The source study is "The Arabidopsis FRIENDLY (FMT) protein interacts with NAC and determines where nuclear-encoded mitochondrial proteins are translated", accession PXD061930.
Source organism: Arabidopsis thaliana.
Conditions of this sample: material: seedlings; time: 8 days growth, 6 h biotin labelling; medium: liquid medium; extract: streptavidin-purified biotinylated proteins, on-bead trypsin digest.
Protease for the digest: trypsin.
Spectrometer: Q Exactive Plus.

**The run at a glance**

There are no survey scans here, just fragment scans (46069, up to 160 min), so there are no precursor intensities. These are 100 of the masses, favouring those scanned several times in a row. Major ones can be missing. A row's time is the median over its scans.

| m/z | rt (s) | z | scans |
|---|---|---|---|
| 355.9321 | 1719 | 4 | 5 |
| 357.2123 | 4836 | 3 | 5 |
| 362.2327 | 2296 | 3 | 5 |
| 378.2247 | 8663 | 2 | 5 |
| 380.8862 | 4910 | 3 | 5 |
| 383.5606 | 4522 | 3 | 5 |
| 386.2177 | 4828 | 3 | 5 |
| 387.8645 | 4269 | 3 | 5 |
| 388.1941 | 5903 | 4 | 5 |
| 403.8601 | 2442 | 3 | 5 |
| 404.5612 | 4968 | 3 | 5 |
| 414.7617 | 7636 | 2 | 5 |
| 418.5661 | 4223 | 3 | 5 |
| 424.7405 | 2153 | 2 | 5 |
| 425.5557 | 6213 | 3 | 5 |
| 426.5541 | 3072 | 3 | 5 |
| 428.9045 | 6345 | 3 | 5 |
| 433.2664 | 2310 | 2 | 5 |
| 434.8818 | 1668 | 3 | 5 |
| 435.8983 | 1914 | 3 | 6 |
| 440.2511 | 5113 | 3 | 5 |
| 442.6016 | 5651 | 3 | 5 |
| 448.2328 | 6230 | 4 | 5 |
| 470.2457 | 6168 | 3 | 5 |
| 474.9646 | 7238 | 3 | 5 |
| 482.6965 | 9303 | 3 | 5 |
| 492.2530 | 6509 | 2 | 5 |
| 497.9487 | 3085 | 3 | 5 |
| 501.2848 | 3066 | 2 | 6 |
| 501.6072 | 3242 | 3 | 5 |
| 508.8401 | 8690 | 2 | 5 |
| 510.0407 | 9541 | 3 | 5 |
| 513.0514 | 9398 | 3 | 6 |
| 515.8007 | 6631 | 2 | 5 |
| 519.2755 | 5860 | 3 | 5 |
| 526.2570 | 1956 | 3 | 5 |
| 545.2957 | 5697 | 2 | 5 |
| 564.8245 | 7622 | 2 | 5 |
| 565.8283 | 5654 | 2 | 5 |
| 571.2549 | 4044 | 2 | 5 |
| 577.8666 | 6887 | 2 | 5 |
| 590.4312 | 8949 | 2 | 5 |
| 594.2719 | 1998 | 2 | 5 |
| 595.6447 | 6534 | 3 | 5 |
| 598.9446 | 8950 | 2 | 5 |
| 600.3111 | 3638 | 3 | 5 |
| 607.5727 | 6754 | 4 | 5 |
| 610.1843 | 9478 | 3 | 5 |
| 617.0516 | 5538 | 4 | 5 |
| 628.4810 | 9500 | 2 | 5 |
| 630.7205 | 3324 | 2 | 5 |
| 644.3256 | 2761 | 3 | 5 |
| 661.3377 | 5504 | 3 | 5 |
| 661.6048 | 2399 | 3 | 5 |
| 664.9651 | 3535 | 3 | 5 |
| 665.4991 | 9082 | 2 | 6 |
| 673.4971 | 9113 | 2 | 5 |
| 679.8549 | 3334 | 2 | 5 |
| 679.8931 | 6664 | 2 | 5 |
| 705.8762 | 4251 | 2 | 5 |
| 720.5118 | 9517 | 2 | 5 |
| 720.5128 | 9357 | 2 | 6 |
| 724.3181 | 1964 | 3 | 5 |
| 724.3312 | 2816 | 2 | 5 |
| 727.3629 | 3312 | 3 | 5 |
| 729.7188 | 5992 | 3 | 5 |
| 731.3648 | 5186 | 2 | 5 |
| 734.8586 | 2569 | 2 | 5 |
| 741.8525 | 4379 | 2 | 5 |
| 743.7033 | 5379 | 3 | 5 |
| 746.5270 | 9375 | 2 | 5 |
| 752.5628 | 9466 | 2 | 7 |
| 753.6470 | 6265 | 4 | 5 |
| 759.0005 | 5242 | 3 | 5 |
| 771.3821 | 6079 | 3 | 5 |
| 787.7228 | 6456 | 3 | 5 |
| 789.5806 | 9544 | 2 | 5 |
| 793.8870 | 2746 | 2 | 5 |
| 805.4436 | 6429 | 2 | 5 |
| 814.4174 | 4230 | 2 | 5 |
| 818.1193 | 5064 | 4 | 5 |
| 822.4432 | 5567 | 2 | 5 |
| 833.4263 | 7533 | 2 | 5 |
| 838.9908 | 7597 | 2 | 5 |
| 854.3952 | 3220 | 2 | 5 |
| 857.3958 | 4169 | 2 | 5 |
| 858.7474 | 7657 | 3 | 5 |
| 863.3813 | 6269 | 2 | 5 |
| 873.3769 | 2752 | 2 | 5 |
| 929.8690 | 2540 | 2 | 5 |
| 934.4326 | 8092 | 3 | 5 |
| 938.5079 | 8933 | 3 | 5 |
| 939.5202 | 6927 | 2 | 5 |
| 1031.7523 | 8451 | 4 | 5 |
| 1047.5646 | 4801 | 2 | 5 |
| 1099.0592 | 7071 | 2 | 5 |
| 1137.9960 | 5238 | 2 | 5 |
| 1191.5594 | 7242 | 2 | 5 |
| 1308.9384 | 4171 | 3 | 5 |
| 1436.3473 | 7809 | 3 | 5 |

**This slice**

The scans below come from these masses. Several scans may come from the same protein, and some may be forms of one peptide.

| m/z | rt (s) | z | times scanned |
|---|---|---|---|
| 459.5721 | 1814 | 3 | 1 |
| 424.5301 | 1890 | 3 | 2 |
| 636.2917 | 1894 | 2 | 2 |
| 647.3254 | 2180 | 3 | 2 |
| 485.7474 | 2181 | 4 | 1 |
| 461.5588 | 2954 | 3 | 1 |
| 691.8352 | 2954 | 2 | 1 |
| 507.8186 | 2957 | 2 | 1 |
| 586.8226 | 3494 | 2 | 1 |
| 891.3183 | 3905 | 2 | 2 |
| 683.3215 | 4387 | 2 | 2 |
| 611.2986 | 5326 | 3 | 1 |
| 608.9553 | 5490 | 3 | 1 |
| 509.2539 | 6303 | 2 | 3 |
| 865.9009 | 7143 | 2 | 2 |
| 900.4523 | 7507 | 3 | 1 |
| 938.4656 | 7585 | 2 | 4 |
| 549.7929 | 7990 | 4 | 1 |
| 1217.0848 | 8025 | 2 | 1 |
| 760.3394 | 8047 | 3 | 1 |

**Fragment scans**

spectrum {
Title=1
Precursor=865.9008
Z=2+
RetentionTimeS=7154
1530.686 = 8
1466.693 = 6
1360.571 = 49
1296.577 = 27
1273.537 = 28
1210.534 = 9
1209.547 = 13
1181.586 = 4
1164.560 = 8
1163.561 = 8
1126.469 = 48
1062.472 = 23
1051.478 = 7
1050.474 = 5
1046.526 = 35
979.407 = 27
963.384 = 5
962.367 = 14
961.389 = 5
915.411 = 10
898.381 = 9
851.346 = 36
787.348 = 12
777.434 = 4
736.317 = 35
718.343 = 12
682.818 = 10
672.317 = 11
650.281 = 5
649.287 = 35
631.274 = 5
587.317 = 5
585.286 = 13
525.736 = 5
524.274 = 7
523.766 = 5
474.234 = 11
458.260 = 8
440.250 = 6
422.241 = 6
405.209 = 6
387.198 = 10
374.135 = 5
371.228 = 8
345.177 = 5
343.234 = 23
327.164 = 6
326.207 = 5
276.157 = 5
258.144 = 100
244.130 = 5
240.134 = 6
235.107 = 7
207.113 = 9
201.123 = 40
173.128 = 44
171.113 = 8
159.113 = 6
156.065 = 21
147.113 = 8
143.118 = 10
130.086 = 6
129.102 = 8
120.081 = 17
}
First choice: SLGLSFFQDSPM[+15.9949]EEK, 99%
Peak labels: immonium F 120.081, y1-H2O 129.102, y1-NH3 130.086, int. LG-CO 143.118, y1 147.113, int. LG 171.113, a2 173.128, b2 201.123, int. SF-CO 207.113, int. SF 235.107, b3-H2O 240.134, b3 258.144, y2 276.157, a4 343.234, b4 371.228, int. PM[+15.9949]E 374.135, b5-H2O 440.250, b5 458.260, y5-CH4SO 585.286, b6-H2O 587.317, y5-H2O 631.274, y5 649.287, y6-CH4SO 672.317, y6 736.317, y7-CH4SO 787.348, y7 851.346, y8-CH4SO 915.411, y8-H2O 961.389, y8-NH3 962.367, y8 979.407, y9-CH4SO 1062.472, y9 1126.469, y10-CH4SO 1209.547, y10 1273.537, y11-CH4SO 1296.577, y11 1360.571, y13 1530.686

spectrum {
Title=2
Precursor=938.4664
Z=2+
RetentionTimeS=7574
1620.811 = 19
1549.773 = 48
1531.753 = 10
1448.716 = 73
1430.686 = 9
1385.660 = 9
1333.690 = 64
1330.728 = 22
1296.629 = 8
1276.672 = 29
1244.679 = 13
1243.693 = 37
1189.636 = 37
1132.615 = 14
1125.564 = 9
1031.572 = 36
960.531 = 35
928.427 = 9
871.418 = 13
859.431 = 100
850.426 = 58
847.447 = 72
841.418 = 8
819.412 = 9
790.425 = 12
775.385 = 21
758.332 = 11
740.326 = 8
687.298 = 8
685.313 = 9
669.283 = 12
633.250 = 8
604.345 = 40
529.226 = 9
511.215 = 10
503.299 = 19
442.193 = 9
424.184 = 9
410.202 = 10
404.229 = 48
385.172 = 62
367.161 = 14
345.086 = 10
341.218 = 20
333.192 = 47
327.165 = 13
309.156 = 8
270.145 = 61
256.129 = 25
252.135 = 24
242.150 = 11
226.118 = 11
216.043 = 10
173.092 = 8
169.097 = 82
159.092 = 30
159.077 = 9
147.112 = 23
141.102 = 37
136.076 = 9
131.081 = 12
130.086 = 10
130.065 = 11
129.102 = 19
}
First choice: unknown

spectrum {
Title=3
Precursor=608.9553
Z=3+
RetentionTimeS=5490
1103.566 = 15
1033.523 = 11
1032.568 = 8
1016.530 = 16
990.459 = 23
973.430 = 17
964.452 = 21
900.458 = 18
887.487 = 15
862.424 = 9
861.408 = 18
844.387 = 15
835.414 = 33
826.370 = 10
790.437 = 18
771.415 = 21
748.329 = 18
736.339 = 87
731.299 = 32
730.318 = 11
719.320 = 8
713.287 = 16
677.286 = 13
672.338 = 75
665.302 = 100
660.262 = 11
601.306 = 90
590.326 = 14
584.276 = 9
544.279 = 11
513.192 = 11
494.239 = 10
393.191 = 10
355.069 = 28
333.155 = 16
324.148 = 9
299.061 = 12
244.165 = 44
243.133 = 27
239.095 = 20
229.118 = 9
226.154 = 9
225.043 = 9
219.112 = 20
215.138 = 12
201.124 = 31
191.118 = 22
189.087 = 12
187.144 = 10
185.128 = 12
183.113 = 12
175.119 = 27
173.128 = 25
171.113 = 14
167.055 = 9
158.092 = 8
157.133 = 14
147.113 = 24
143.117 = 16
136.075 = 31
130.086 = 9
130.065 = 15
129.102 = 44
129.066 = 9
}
First choice: FANAGDTALEVAGNTAM[+15.9949]R, 99%
Peak labels: y1-NH3 158.092, y1 175.119, a2 191.118, b2 219.112, y6-H2O^2 324.148, b3 333.155, y3 393.191, y4 494.239, y5-CH4SO 544.279, y6-CH4SO 601.306, b7-NH3 660.262, y6 665.302, y7-CH4SO 672.338, b7 677.286, y7-NH3 719.320, b8-H2O 730.318, b8-NH3 731.299, y7 736.339, b8 748.329, y8-CH4SO 771.415, y8 835.414, b9-NH3 844.387, b9 861.408, y9-CH4SO 900.458, y9 964.452, b10-NH3 973.430, b10 990.459

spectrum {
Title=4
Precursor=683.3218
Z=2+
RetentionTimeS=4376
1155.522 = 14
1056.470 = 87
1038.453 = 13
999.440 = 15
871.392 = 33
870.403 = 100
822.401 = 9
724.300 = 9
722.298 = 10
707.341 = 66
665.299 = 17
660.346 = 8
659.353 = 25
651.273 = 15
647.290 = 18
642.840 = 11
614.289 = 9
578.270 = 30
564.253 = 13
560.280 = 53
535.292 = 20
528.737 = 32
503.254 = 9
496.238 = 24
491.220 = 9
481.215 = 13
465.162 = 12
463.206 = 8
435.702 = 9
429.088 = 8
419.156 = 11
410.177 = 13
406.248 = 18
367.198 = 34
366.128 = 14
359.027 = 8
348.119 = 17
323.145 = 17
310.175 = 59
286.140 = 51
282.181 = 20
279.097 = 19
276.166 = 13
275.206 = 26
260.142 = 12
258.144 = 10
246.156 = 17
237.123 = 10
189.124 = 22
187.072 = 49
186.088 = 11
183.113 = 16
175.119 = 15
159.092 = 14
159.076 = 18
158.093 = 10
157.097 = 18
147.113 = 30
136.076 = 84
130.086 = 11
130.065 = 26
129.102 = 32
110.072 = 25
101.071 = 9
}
First choice: [-17.0265]-QVVGEYGDEMKK, 99%
Peak labels: immonium Q 101.071, y1-H2O 129.102, y1-NH3 130.086, immonium Y 136.076, y1 147.113, int. VG 157.097, int. GE-CO 159.076, a2 183.113, int. GE 187.072, int. MK 260.142, y2 275.206, a3 282.181, int. VGE 286.140, b3 310.175, b4 367.198, y3 406.248, y7^2 435.702, int. EYGD 465.162, y8-H2O^2 491.220, b5 496.238, y9^2 528.737, y4 535.292, y10^2 578.270, y6 707.341, y7 870.403, y8 999.440, y9-H2O 1038.453, y9 1056.470, y10 1155.522

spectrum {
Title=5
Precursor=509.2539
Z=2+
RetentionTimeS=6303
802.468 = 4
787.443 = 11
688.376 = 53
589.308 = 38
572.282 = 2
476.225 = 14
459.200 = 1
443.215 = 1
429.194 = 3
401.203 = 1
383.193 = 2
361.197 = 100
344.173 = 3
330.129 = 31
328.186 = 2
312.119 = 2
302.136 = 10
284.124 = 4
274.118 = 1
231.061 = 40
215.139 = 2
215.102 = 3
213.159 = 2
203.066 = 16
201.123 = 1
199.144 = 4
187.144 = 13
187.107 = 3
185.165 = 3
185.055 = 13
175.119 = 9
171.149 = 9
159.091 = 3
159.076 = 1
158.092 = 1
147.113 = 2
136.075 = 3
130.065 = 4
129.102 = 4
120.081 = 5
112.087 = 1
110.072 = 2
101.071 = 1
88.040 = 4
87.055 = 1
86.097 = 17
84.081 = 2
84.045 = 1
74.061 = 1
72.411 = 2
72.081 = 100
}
First choice: DDVVLDWR, 99%
Peak labels: immonium V 72.081, immonium L/I 86.097, a1 88.040, immonium R-NH3 112.087, y1-NH3 158.092, immonium W 159.091, int. VV-CO 171.149, y1 175.119, int. VL-CO 185.165, int. DV-CO 187.107, int. VV 199.144, a2 203.066, int. VL 213.159, int. DV 215.102, b2 231.061, a3 302.136, b3-H2O 312.119, int. VLD 328.186, b3 330.129, y2-NH3 344.173, y2 361.197, a4 401.203, b4 429.194, y3-NH3 459.200, y3 476.225, y4-NH3 572.282, y4 589.308, y5 688.376, y6 787.443

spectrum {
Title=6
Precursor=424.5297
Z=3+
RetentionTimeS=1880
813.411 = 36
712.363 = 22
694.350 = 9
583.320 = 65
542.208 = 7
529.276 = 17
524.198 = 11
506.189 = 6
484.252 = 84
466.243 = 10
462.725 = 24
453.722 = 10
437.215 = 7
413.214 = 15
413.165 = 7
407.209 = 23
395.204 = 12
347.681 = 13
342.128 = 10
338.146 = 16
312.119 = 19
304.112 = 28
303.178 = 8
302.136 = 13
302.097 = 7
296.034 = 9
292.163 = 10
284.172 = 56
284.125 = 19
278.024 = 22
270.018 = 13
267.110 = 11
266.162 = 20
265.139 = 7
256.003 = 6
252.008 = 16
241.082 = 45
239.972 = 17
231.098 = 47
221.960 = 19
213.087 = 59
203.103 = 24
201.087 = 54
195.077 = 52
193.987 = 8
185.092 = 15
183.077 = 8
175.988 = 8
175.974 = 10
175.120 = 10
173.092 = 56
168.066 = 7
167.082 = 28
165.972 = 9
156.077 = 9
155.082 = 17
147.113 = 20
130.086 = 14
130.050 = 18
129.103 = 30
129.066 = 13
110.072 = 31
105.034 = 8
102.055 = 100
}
First choice: EEAETEVAEHK, 99%
Peak labels: a1 102.055, immonium H 110.072, y1-H2O 129.103, y1-NH3 130.086, y1 147.113, int. EA-CO 173.092, int. EA-H2O 183.077, int. EA 201.087, a2 231.098, b2-H2O 241.082, y2-H2O 266.162, int. EH 267.110, y2 284.172, y5^2 292.163, a3 302.136, b3-H2O 312.119, int. AEH 338.146, y6-H2O^2 347.681, y3-H2O 395.204, y7^2 407.209, y3 413.214, int. VAEH 437.215, y8-H2O^2 462.725, y4-H2O 466.243, y4 484.252, b5-H2O 542.208, y5 583.320, y6-H2O 694.350, y6 712.363, y7 813.411

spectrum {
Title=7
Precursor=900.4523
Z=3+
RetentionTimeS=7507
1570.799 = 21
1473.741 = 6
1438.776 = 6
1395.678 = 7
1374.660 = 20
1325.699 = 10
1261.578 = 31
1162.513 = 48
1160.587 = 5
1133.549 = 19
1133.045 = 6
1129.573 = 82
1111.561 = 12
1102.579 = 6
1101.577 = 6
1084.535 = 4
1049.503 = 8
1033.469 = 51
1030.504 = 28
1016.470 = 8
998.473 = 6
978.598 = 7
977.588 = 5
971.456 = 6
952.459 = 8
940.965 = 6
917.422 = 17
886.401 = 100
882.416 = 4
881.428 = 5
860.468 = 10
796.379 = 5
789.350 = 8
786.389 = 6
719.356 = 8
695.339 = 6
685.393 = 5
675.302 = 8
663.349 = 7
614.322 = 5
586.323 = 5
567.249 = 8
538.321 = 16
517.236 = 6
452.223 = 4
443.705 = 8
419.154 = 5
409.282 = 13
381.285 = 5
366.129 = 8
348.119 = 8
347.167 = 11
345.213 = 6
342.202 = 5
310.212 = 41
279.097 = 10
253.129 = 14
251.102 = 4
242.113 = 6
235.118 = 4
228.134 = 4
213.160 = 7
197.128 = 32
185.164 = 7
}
First choice: LGTGKESDELVPVLVEFPNQAEGDR, 99%
Peak labels: int. LV-CO 185.164, int. VP 197.128, int. LV 213.160, int. LVP 310.212, int. ELV 342.202, y3 347.167, int. LVPV 409.282, y8^2 443.705, y9^2 517.236, int. PVLVE 538.321, b6 586.323, b13^2 663.349, y6 675.302, int. PVLVEF 685.393, y7 789.350, y8 886.401, b9 917.422, b10 1030.504, y9 1033.469, a11 1101.577, a11 13C 1102.579, b11-H2O 1111.561, b11 1129.573, y10 1162.513, y11 1261.578, b13 1325.699, y12 1374.660, b14 1438.776, y13 1473.741, y14 1570.799

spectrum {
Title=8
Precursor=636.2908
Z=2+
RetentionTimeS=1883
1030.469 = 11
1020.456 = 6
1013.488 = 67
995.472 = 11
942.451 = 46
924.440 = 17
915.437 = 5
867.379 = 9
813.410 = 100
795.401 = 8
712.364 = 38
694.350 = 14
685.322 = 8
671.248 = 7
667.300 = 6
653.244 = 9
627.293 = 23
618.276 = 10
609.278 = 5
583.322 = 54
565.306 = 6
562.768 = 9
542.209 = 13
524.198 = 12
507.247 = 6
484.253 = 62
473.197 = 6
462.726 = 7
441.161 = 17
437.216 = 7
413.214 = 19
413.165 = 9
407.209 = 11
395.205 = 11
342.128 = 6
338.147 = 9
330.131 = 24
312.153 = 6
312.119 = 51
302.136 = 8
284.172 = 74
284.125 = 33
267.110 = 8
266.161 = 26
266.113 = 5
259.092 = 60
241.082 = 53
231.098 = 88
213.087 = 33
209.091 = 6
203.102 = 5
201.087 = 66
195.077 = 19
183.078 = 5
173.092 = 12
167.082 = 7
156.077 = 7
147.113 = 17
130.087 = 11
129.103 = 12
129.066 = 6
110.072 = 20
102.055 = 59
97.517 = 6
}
Same neutral mass as scan 6, at another charge and at about the same time. Recurring here: scan 6's y1, y2, y3, y4, y5, y6, y7 and y7^2.
First choice: EEAETEVAEHK, 99%
Peak labels: a1 102.055, immonium H 110.072, y1-H2O 129.103, y1-NH3 130.087, y1 147.113, int. EA-CO 173.092, int. EA-H2O 183.078, int. EA 201.087, a2 231.098, b2-H2O 241.082, b2 259.092, y2-H2O 266.161, int. EH 267.110, y2 284.172, a3 302.136, b3-H2O 312.119, b3 330.131, int. AEH 338.147, y3-H2O 395.205, y7^2 407.209, y3 413.214, int. VAEH 437.216, b4-H2O 441.161, y8-H2O^2 462.726, y4 484.253, y9^2 507.247, b5-H2O 542.209, y10-H2O^2 562.768, y5-H2O 565.306, y5 583.322, prec-H2O^2 627.293, b6-H2O 671.248, y6-H2O 694.350, y6 712.364, y7-H2O 795.401, y7 813.410, y8-H2O 924.440, y8 942.451, y9-H2O 995.472, y9 1013.488

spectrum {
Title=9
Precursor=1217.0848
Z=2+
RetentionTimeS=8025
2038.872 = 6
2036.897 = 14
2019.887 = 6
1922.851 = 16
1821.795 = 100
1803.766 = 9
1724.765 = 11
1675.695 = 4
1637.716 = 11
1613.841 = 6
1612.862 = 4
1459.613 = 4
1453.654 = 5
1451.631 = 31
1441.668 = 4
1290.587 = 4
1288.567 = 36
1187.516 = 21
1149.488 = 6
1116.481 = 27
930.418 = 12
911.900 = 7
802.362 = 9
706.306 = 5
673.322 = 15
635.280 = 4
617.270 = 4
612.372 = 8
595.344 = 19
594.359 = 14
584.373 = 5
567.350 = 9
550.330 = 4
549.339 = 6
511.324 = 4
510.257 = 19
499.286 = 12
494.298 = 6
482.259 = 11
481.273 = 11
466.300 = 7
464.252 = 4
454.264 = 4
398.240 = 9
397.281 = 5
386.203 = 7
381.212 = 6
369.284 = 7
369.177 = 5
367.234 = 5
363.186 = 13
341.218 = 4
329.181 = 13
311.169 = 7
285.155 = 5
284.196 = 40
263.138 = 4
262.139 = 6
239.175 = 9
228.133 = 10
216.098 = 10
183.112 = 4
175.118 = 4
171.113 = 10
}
First choice: IGILNTPSWYTAGEQEYFTDK, 99%
Peak labels: b2 171.113, int. NT 216.098, int. LN 228.133, y2 262.139, b3 284.196, int. LNT-H2O 311.169, int. LNT 329.181, int. ILN 341.218, y3 363.186, a4 369.284, b4 397.281, int. GILN 398.240, b5-NH3 494.298, y4 510.257, b5 511.324, a6 584.373, b6-H2O 594.359, b6-NH3 595.344, b6 612.372, int. PSWYT 635.280, y5 673.322, y6 802.362, y7 930.418, y9 1116.481, y10 1187.516, y11 1288.567, y12 1451.631, y13 1637.716, y15-H2O 1803.766, y15 1821.795, y16 1922.851, y17 2036.897

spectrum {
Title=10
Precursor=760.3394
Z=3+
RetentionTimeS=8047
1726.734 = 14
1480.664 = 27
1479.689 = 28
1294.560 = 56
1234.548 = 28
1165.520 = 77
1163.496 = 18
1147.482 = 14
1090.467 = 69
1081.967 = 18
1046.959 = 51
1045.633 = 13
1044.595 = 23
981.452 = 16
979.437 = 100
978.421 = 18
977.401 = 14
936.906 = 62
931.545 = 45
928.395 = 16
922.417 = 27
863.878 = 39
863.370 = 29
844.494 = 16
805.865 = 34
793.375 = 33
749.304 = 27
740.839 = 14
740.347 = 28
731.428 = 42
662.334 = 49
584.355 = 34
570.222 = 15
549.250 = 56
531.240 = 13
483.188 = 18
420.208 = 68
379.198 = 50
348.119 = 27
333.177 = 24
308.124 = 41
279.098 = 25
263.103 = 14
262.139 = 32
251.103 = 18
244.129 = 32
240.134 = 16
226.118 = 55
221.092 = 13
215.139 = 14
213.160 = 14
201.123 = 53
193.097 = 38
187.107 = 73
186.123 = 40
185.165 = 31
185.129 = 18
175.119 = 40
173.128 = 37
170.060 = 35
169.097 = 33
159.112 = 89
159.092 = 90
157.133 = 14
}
First choice: VSGYFDMGKEWGEMLESADK, 99%
Peak labels: immonium W 159.092, a2 159.112, b2-H2O 169.097, int. GK 186.123, b2 187.107, int. GY-CO 193.097, int. GY 221.092, b3-H2O 226.118, b3 244.129, y2 262.139, int. FD 263.103, int. SGY 308.124, y3 333.177, y4 420.208, int. GYFD 483.188, y5-H2O 531.240, y5 549.250, y6 662.334, y13^2 740.347, y7 793.375, y14^2 805.865, y15^2 863.370, y15^2 13C 863.878, y8 922.417, y16-NH3^2 928.395, y16^2 936.906, y9 979.437, y18^2 1046.959, y19^2 1090.467, y10 1165.520, y11 1294.560, y13 1479.689

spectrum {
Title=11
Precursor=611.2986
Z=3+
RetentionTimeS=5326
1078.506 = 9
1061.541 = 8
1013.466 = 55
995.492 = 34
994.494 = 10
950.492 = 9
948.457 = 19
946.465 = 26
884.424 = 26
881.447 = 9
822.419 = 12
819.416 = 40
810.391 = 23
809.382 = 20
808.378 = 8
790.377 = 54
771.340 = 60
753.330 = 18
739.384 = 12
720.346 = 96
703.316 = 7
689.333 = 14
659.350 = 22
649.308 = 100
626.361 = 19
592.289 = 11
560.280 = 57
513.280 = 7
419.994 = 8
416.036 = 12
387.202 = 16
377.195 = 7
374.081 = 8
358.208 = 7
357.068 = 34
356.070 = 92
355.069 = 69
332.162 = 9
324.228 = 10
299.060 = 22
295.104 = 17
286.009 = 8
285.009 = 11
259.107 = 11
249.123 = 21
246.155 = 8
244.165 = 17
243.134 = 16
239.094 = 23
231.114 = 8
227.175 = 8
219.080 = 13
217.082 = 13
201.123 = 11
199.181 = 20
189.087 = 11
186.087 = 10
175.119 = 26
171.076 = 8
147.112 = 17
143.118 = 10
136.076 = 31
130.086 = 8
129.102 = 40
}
First choice: FAHAGDTALEVAGNTAMR, 90%
Peak labels: y1 175.119, y4-NH3^2 231.114, y3 377.195, y5 592.289, y6 649.308, y7-NH3 703.316, y7 720.346, b8-H2O 753.330, b8 771.340, y8 819.416, b9 884.424, y9 948.457, b10 1013.466, y10 1061.541

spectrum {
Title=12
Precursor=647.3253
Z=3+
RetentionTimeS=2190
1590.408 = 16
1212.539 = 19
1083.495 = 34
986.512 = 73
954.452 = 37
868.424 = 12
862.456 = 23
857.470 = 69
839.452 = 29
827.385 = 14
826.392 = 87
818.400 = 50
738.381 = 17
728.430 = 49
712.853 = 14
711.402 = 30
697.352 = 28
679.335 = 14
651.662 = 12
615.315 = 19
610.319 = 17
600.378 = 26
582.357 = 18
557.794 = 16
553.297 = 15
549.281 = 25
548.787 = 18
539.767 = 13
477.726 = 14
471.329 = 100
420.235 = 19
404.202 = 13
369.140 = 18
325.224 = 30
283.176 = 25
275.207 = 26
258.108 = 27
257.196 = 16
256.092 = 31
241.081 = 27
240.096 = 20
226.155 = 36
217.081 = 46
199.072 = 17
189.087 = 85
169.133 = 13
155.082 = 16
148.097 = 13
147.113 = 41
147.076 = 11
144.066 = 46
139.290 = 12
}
First choice: DTGPKPTEQEEQEPVKK, 99%
Peak labels: y1 147.113, int. GP 155.082, a2 189.087, b2-H2O 199.072, b2 217.081, int. PK 226.155, int. EQ-H2O 240.096, b3-H2O 256.092, y2-H2O 257.196, int. EQ 258.108, y2 275.207, int. GPK 283.176, int. PVK 325.224, y7-H2O^2 420.235, y4 471.329, b9^2 477.726, y9-H2O^2 548.787, y9-NH3^2 549.281, int. PKPTE 553.297, y9^2 557.794, y5-H2O 582.357, y5 600.378, b7-H2O 679.335, b7 697.352, y6-NH3 711.402, y12-NH3^2 712.853, y6 728.430, b8 826.392, y7-H2O 839.452, y7 857.470, y15^2 862.456, b9 954.452, y8 986.512, b10 1083.495, b11 1212.539

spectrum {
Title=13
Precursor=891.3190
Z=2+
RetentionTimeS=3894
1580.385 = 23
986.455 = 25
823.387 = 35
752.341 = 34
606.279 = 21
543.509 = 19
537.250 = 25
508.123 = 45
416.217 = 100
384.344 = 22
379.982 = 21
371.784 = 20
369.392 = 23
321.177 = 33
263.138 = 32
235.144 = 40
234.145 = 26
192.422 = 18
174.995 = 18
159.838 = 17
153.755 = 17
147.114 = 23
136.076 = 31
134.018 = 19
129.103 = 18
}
First choice: no reliable match

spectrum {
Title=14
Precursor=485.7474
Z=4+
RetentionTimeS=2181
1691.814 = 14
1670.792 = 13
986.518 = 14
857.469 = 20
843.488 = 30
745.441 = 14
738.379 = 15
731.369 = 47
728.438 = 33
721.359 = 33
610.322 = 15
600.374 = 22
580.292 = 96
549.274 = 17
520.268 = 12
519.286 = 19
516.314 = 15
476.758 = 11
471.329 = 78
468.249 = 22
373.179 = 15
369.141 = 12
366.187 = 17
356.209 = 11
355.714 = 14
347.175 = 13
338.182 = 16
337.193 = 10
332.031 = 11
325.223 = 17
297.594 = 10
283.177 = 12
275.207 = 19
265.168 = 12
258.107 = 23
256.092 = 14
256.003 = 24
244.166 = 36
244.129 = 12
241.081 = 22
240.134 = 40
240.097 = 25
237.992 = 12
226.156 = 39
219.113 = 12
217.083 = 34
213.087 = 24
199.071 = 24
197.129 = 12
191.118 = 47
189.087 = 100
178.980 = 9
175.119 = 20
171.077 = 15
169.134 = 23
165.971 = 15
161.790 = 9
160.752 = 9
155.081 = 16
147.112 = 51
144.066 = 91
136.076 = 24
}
The same neutral mass as scan 12, in a different charge state and at about the same time. The peaks in common include scan 12's b2, y1, y2, y4, y5, y6, y7 and y8.
First choice: DTGPKPTEQEEQEPVKK, 99%
Peak labels: y1 147.112, a2 189.087, b2-H2O 199.071, b2 217.083, b3-H2O 256.092, y2 275.207, int. GPK 283.177, int. PVK 325.223, y6-H2O^2 355.714, y6-NH3^2 356.209, y4 471.329, y9-NH3^2 549.274, y5 600.374, y12^2 721.359, y6 728.438, y7 857.469, y8 986.518

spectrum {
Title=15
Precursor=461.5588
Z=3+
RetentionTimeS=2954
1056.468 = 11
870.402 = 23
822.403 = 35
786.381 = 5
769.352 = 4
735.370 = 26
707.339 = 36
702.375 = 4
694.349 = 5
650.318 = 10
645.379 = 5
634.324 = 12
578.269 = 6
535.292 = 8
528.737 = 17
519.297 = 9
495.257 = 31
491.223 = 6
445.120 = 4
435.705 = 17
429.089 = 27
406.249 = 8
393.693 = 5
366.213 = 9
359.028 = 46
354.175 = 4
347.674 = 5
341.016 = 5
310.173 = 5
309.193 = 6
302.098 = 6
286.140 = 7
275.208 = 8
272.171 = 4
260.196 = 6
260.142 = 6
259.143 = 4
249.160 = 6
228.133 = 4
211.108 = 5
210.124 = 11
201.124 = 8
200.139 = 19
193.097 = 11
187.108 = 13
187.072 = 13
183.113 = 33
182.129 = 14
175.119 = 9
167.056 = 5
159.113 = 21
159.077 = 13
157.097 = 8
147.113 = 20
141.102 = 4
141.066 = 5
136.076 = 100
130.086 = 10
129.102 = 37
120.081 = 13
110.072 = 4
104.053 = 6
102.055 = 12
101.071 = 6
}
Compared with scan 4, this peptide measures about 17.03 Da heavier. The peaks in common include scan 4's y3, y4, y6, y7, y7^2, y9, y9^2 and y10^2.
First choice: QVVGEYGDEMKK, 99%
Peak labels: a1 101.071, immonium E 102.055, immonium M 104.053, y1-H2O 129.102, y1-NH3 130.086, immonium Y 136.076, y1 147.113, int. VG 157.097, int. GE-CO 159.077, int. GE 187.072, a2 200.139, b2-H2O 210.124, b2-NH3 211.108, b2 228.133, y4-H2O^2 259.143, int. MK 260.142, y2 275.208, int. VGE 286.140, int. GDE 302.098, b3-H2O 309.193, b3-NH3 310.173, y6^2 354.175, b4-H2O 366.213, y3 406.249, y7^2 435.705, y8-H2O^2 491.223, b5-H2O 495.257, y9^2 528.737, y4 535.292, y10^2 578.269, y5 650.318, y6 707.339, y7 870.402, y9 1056.468

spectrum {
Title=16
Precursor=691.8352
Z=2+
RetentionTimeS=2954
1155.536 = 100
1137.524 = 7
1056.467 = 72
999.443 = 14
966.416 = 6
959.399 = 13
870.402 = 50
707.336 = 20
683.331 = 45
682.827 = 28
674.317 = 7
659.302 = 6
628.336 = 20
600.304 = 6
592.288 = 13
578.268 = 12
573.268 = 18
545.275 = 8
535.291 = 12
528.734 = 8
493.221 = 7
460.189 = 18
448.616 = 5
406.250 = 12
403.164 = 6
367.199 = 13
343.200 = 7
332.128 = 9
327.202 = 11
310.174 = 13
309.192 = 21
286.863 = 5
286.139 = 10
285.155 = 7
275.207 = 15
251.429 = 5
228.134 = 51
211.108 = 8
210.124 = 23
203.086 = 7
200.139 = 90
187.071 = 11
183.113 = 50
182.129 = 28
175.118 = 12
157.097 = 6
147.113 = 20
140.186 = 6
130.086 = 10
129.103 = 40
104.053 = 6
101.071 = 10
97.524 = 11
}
Same neutral mass as scan 15, at another charge and at about the same time. The peaks in common include that scan's y2, y3, y4, y6, y7, y9, y9^2 and y10^2.
First choice: QVVGEYGDEMKK, 99%
Peak labels: a1 101.071, immonium M 104.053, y1-H2O 129.103, y1-NH3 130.086, y1 147.113, int. VG 157.097, int. GE 187.071, a2 200.139, b2-H2O 210.124, b2-NH3 211.108, b2 228.134, y2 275.207, int. VGE 286.139, b3-H2O 309.192, b3-NH3 310.174, b3 327.202, b4-NH3 367.199, y3 406.250, y9^2 528.734, y4 535.291, y10^2 578.268, b6-NH3 659.302, prec-H2O^2 682.827, prec-H2O^2 13C 683.331, y6 707.336, y7 870.402, y8 999.443, y9 1056.467, y10-H2O 1137.524, y10 1155.536

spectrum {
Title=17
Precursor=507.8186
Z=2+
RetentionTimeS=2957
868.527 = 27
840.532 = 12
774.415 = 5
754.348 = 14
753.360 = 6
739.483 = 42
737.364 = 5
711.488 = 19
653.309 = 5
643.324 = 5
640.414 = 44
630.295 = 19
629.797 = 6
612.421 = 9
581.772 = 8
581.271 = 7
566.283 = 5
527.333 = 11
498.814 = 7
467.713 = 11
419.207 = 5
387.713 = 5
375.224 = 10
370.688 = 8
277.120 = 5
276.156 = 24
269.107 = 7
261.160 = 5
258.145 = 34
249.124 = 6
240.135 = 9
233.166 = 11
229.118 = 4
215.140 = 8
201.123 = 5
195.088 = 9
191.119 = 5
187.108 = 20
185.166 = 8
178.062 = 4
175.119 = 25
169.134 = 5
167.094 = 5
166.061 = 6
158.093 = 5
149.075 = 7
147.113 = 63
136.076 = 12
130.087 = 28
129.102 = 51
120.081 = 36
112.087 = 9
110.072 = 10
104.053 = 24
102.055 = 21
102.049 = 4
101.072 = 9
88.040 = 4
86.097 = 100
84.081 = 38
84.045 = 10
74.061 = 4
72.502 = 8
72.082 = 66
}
First choice: RAVVTLVEK, 95%
Peak labels: immonium V 72.082, immonium T 74.061, immonium E-H2O 84.045, immonium K-NH3 84.081, immonium L/I 86.097, immonium E 102.055, immonium R-NH3 112.087, y1-H2O 129.102, y1-NH3 130.087, y1 147.113, int. VT 201.123, int. TL 215.140, int. VE 229.118, y2-H2O 258.145, y2 276.156, y3 375.224, prec-H2O^2 498.814, b5 527.333, a6 612.421, b6 640.414, a7 711.488, b7 739.483, a8 840.532, b8 868.527

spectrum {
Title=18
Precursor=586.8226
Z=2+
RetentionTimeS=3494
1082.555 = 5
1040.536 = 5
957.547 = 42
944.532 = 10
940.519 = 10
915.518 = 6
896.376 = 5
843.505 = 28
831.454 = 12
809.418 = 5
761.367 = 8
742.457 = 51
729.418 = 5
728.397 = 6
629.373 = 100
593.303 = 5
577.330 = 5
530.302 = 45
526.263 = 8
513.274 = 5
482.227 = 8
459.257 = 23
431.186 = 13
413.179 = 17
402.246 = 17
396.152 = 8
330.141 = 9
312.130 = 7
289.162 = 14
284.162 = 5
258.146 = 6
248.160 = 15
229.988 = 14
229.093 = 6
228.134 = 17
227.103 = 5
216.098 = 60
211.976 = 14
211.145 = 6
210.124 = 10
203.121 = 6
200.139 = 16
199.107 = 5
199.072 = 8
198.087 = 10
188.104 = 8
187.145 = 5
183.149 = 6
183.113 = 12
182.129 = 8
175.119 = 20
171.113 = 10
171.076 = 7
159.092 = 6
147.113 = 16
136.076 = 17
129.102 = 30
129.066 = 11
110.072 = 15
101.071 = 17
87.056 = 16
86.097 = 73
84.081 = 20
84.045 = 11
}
First choice: TNNTIVQINR, 99%
Peak labels: immonium Q-NH3 84.045, immonium L/I 86.097, immonium N 87.056, immonium Q 101.071, y1 175.119, a2 188.104, b2-H2O 198.087, b2-NH3 199.072, int. VQ-CO 200.139, b2 216.098, int. VQ 228.134, int. NN 229.093, y2 289.162, b3-H2O 312.130, b3 330.141, y3 402.246, b4-H2O 413.179, b4 431.186, y4-NH3 513.274, b5-H2O 526.263, y4 530.302, y5 629.373, y6 742.457, y7 843.505, y8-NH3 940.519, y8 957.547

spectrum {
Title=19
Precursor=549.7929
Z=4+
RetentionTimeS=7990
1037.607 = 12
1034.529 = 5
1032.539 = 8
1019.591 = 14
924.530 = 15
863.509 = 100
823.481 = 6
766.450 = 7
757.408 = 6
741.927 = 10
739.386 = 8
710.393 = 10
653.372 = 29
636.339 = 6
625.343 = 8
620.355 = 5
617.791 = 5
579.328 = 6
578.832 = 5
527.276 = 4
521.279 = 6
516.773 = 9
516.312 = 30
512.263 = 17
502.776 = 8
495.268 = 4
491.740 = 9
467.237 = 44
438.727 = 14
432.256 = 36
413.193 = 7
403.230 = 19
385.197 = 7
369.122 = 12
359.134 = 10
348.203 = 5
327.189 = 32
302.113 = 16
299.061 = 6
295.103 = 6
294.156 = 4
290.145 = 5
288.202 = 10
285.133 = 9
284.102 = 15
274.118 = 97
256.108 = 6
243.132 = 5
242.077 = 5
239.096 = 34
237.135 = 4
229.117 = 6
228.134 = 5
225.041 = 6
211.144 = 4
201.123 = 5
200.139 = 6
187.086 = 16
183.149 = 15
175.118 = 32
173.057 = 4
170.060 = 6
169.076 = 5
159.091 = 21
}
First choice: DWGAFHVINHGVPIHLLDR, 99%
Peak labels: immonium W 159.091, y1 175.118, int. PI-CO 183.149, int. IN-CO 200.139, int. LD-CO 201.123, int. PI 211.144, int. IN 228.134, int. LD 229.117, int. HV 237.135, a2 274.118, b2-H2O 284.102, int. FH 285.133, y2 290.145, int. HGV 294.156, b2 302.113, y5^2 327.189, int. PIH 348.203, b3 359.134, y3 403.230, int. GAFH 413.193, y7^2 432.256, y4 516.312, y10^2 578.832, y10^2 13C 579.328, b11^2 617.791, b17^3 636.339, y5 653.372, y13^2 741.927, y6 766.450, y7 863.509, y9 1019.591, y18-NH3^2 1032.539

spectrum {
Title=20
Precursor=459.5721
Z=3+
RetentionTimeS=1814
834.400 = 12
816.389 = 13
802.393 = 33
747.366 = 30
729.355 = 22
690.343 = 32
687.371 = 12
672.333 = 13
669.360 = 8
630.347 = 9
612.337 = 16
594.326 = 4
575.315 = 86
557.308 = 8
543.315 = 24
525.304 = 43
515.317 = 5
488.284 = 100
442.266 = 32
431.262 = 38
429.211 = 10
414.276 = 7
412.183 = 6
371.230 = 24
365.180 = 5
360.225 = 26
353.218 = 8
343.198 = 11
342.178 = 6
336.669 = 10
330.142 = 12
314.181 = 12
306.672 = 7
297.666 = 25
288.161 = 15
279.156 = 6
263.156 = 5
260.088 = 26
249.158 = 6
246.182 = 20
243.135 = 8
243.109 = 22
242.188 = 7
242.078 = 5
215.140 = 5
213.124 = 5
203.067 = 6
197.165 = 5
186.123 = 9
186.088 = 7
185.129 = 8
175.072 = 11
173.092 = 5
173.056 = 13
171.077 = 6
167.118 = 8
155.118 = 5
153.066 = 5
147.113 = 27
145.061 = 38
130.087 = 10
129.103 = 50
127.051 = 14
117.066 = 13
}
First choice: KLEATSGDSGANVK, 99%
Peak labels: int. SG-CO 117.066, int. SG-H2O 127.051, y1-H2O 129.103, y1-NH3 130.087, int. SG 145.061, y1 147.113, int. GD 173.056, int. AT 173.092, int. DS-CO 175.072, int. AN 186.088, int. DS 203.067, b4-NH3^2 213.124, int. LE-CO 215.140, int. SGD-H2O 242.078, b2 242.188, int. GAN 243.109, int. LE 243.135, y2 246.182, int. SGD 260.088, b5-H2O^2 263.156, y6-H2O^2 279.156, y6^2 288.161, b6-H2O^2 306.672, int. SGAN 330.142, y7-H2O^2 336.669, int. GANV 342.178, y3-NH3 343.198, b3-H2O 353.218, y3 360.225, y8-H2O^2 365.180, b3 371.230, y4 431.262, b4 442.266, y5 488.284, a5 515.317, b5-H2O 525.304, b5 543.315, y6-H2O 557.308, y6 575.315, b6-H2O 612.337, b6 630.347, b7-H2O 669.360, y7-H2O 672.333, b7 687.371, y7 690.343, y8-H2O 729.355, y8 747.366, b8 802.393, y9-H2O 816.389, y9 834.400

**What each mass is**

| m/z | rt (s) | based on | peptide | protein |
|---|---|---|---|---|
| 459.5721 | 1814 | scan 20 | KLEATSGDSGANVK | VHA-G2 |
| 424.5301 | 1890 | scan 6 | EEAETEVAEHK | VHA-G2 |
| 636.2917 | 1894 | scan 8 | EEAETEVAEHK | VHA-G2 |
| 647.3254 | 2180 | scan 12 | DTGPKPTEQEEQEPVKK | TOL2 |
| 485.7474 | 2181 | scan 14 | DTGPKPTEQEEQEPVKK | TOL2 |
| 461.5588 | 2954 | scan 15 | QVVGEYGDEMKK | 2-oxoglutarate (2OG) and Fe(II)-dependent oxygenase superfamily protein (F4JLS2) |
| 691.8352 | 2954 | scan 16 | QVVGEYGDEMKK | 2-oxoglutarate (2OG) and Fe(II)-dependent oxygenase superfamily protein (F4JLS2) |
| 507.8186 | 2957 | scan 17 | RAVVTLVEK | GSTF10 |
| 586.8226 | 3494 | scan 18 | TNNTIVQINR | PPPDE domain-containing protein (A0A178V2G6) |
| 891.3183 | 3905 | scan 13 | unassigned | - |
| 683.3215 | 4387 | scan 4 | [-17.0265]-QVVGEYGDEMKK | 2-oxoglutarate (2OG) and Fe(II)-dependent oxygenase superfamily protein (F4JLS2) |
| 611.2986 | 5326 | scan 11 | FAHAGDTALEVAGNTAMR | PPPDE domain-containing protein (A0A178V2G6) |
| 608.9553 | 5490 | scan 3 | FANAGDTALEVAGNTAM[+15.9949]R | a variant or close relative of PPPDE domain-containing protein (A0A178V2G6) |
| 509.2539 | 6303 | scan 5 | DDVVLDWR | 2-oxoglutarate (2OG) and Fe(II)-dependent oxygenase superfamily protein (F4JLS2) |
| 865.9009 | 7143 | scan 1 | SLGLSFFQDSPM[+15.9949]EEK | 2-oxoglutarate (2OG) and Fe(II)-dependent oxygenase superfamily protein (F4JLS2) |
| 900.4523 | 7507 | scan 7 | LGTGKESDELVPVLVEFPNQAEGDR | Regulator of chromosome condensation (RCC1) family protein (A0A5S9Y3Q2) |
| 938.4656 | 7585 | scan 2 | unassigned | - |
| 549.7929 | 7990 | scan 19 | DWGAFHVINHGVPIHLLDR | 2-oxoglutarate (2OG) and Fe(II)-dependent oxygenase superfamily protein (F4JLS2) |
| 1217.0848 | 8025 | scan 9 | IGILNTPSWYTAGEQEYFTDK | LHCA2 |
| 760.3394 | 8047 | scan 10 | VSGYFDMGKEWGEMLESADK | Regulator of chromosome condensation (RCC1) family protein (A0A5S9Y3Q2) |

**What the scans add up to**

- Scans 1, 4, 5, 15, 16 and 19: 4 peptides of 2-oxoglutarate (2OG) and Fe(II)-dependent oxygenase superfamily protein (DL4195C, F4JLS2). These scans cover residues 88-106, 109-123, 148-155 and 182-193 of its 364 residues.
- Scans 3, 11 and 18: 3 peptides of PPPDE domain-containing protein (AXX17_At4g29600, A0A178V2G6) or of its close relatives.
- Scans 6, 8 and 20: 2 peptides of V-type proton ATPase subunit G2 (VHA-G2, O82629). These scans cover residues 36-46 and 56-69 of its 106 residues.
- Scans 7 and 10: 2 peptides of Regulator of chromosome condensation (RCC1) family protein (C24_LOCUS21845, A0A5S9Y3Q2). These scans cover residues 48-72 and 493-512 of its 553 residues.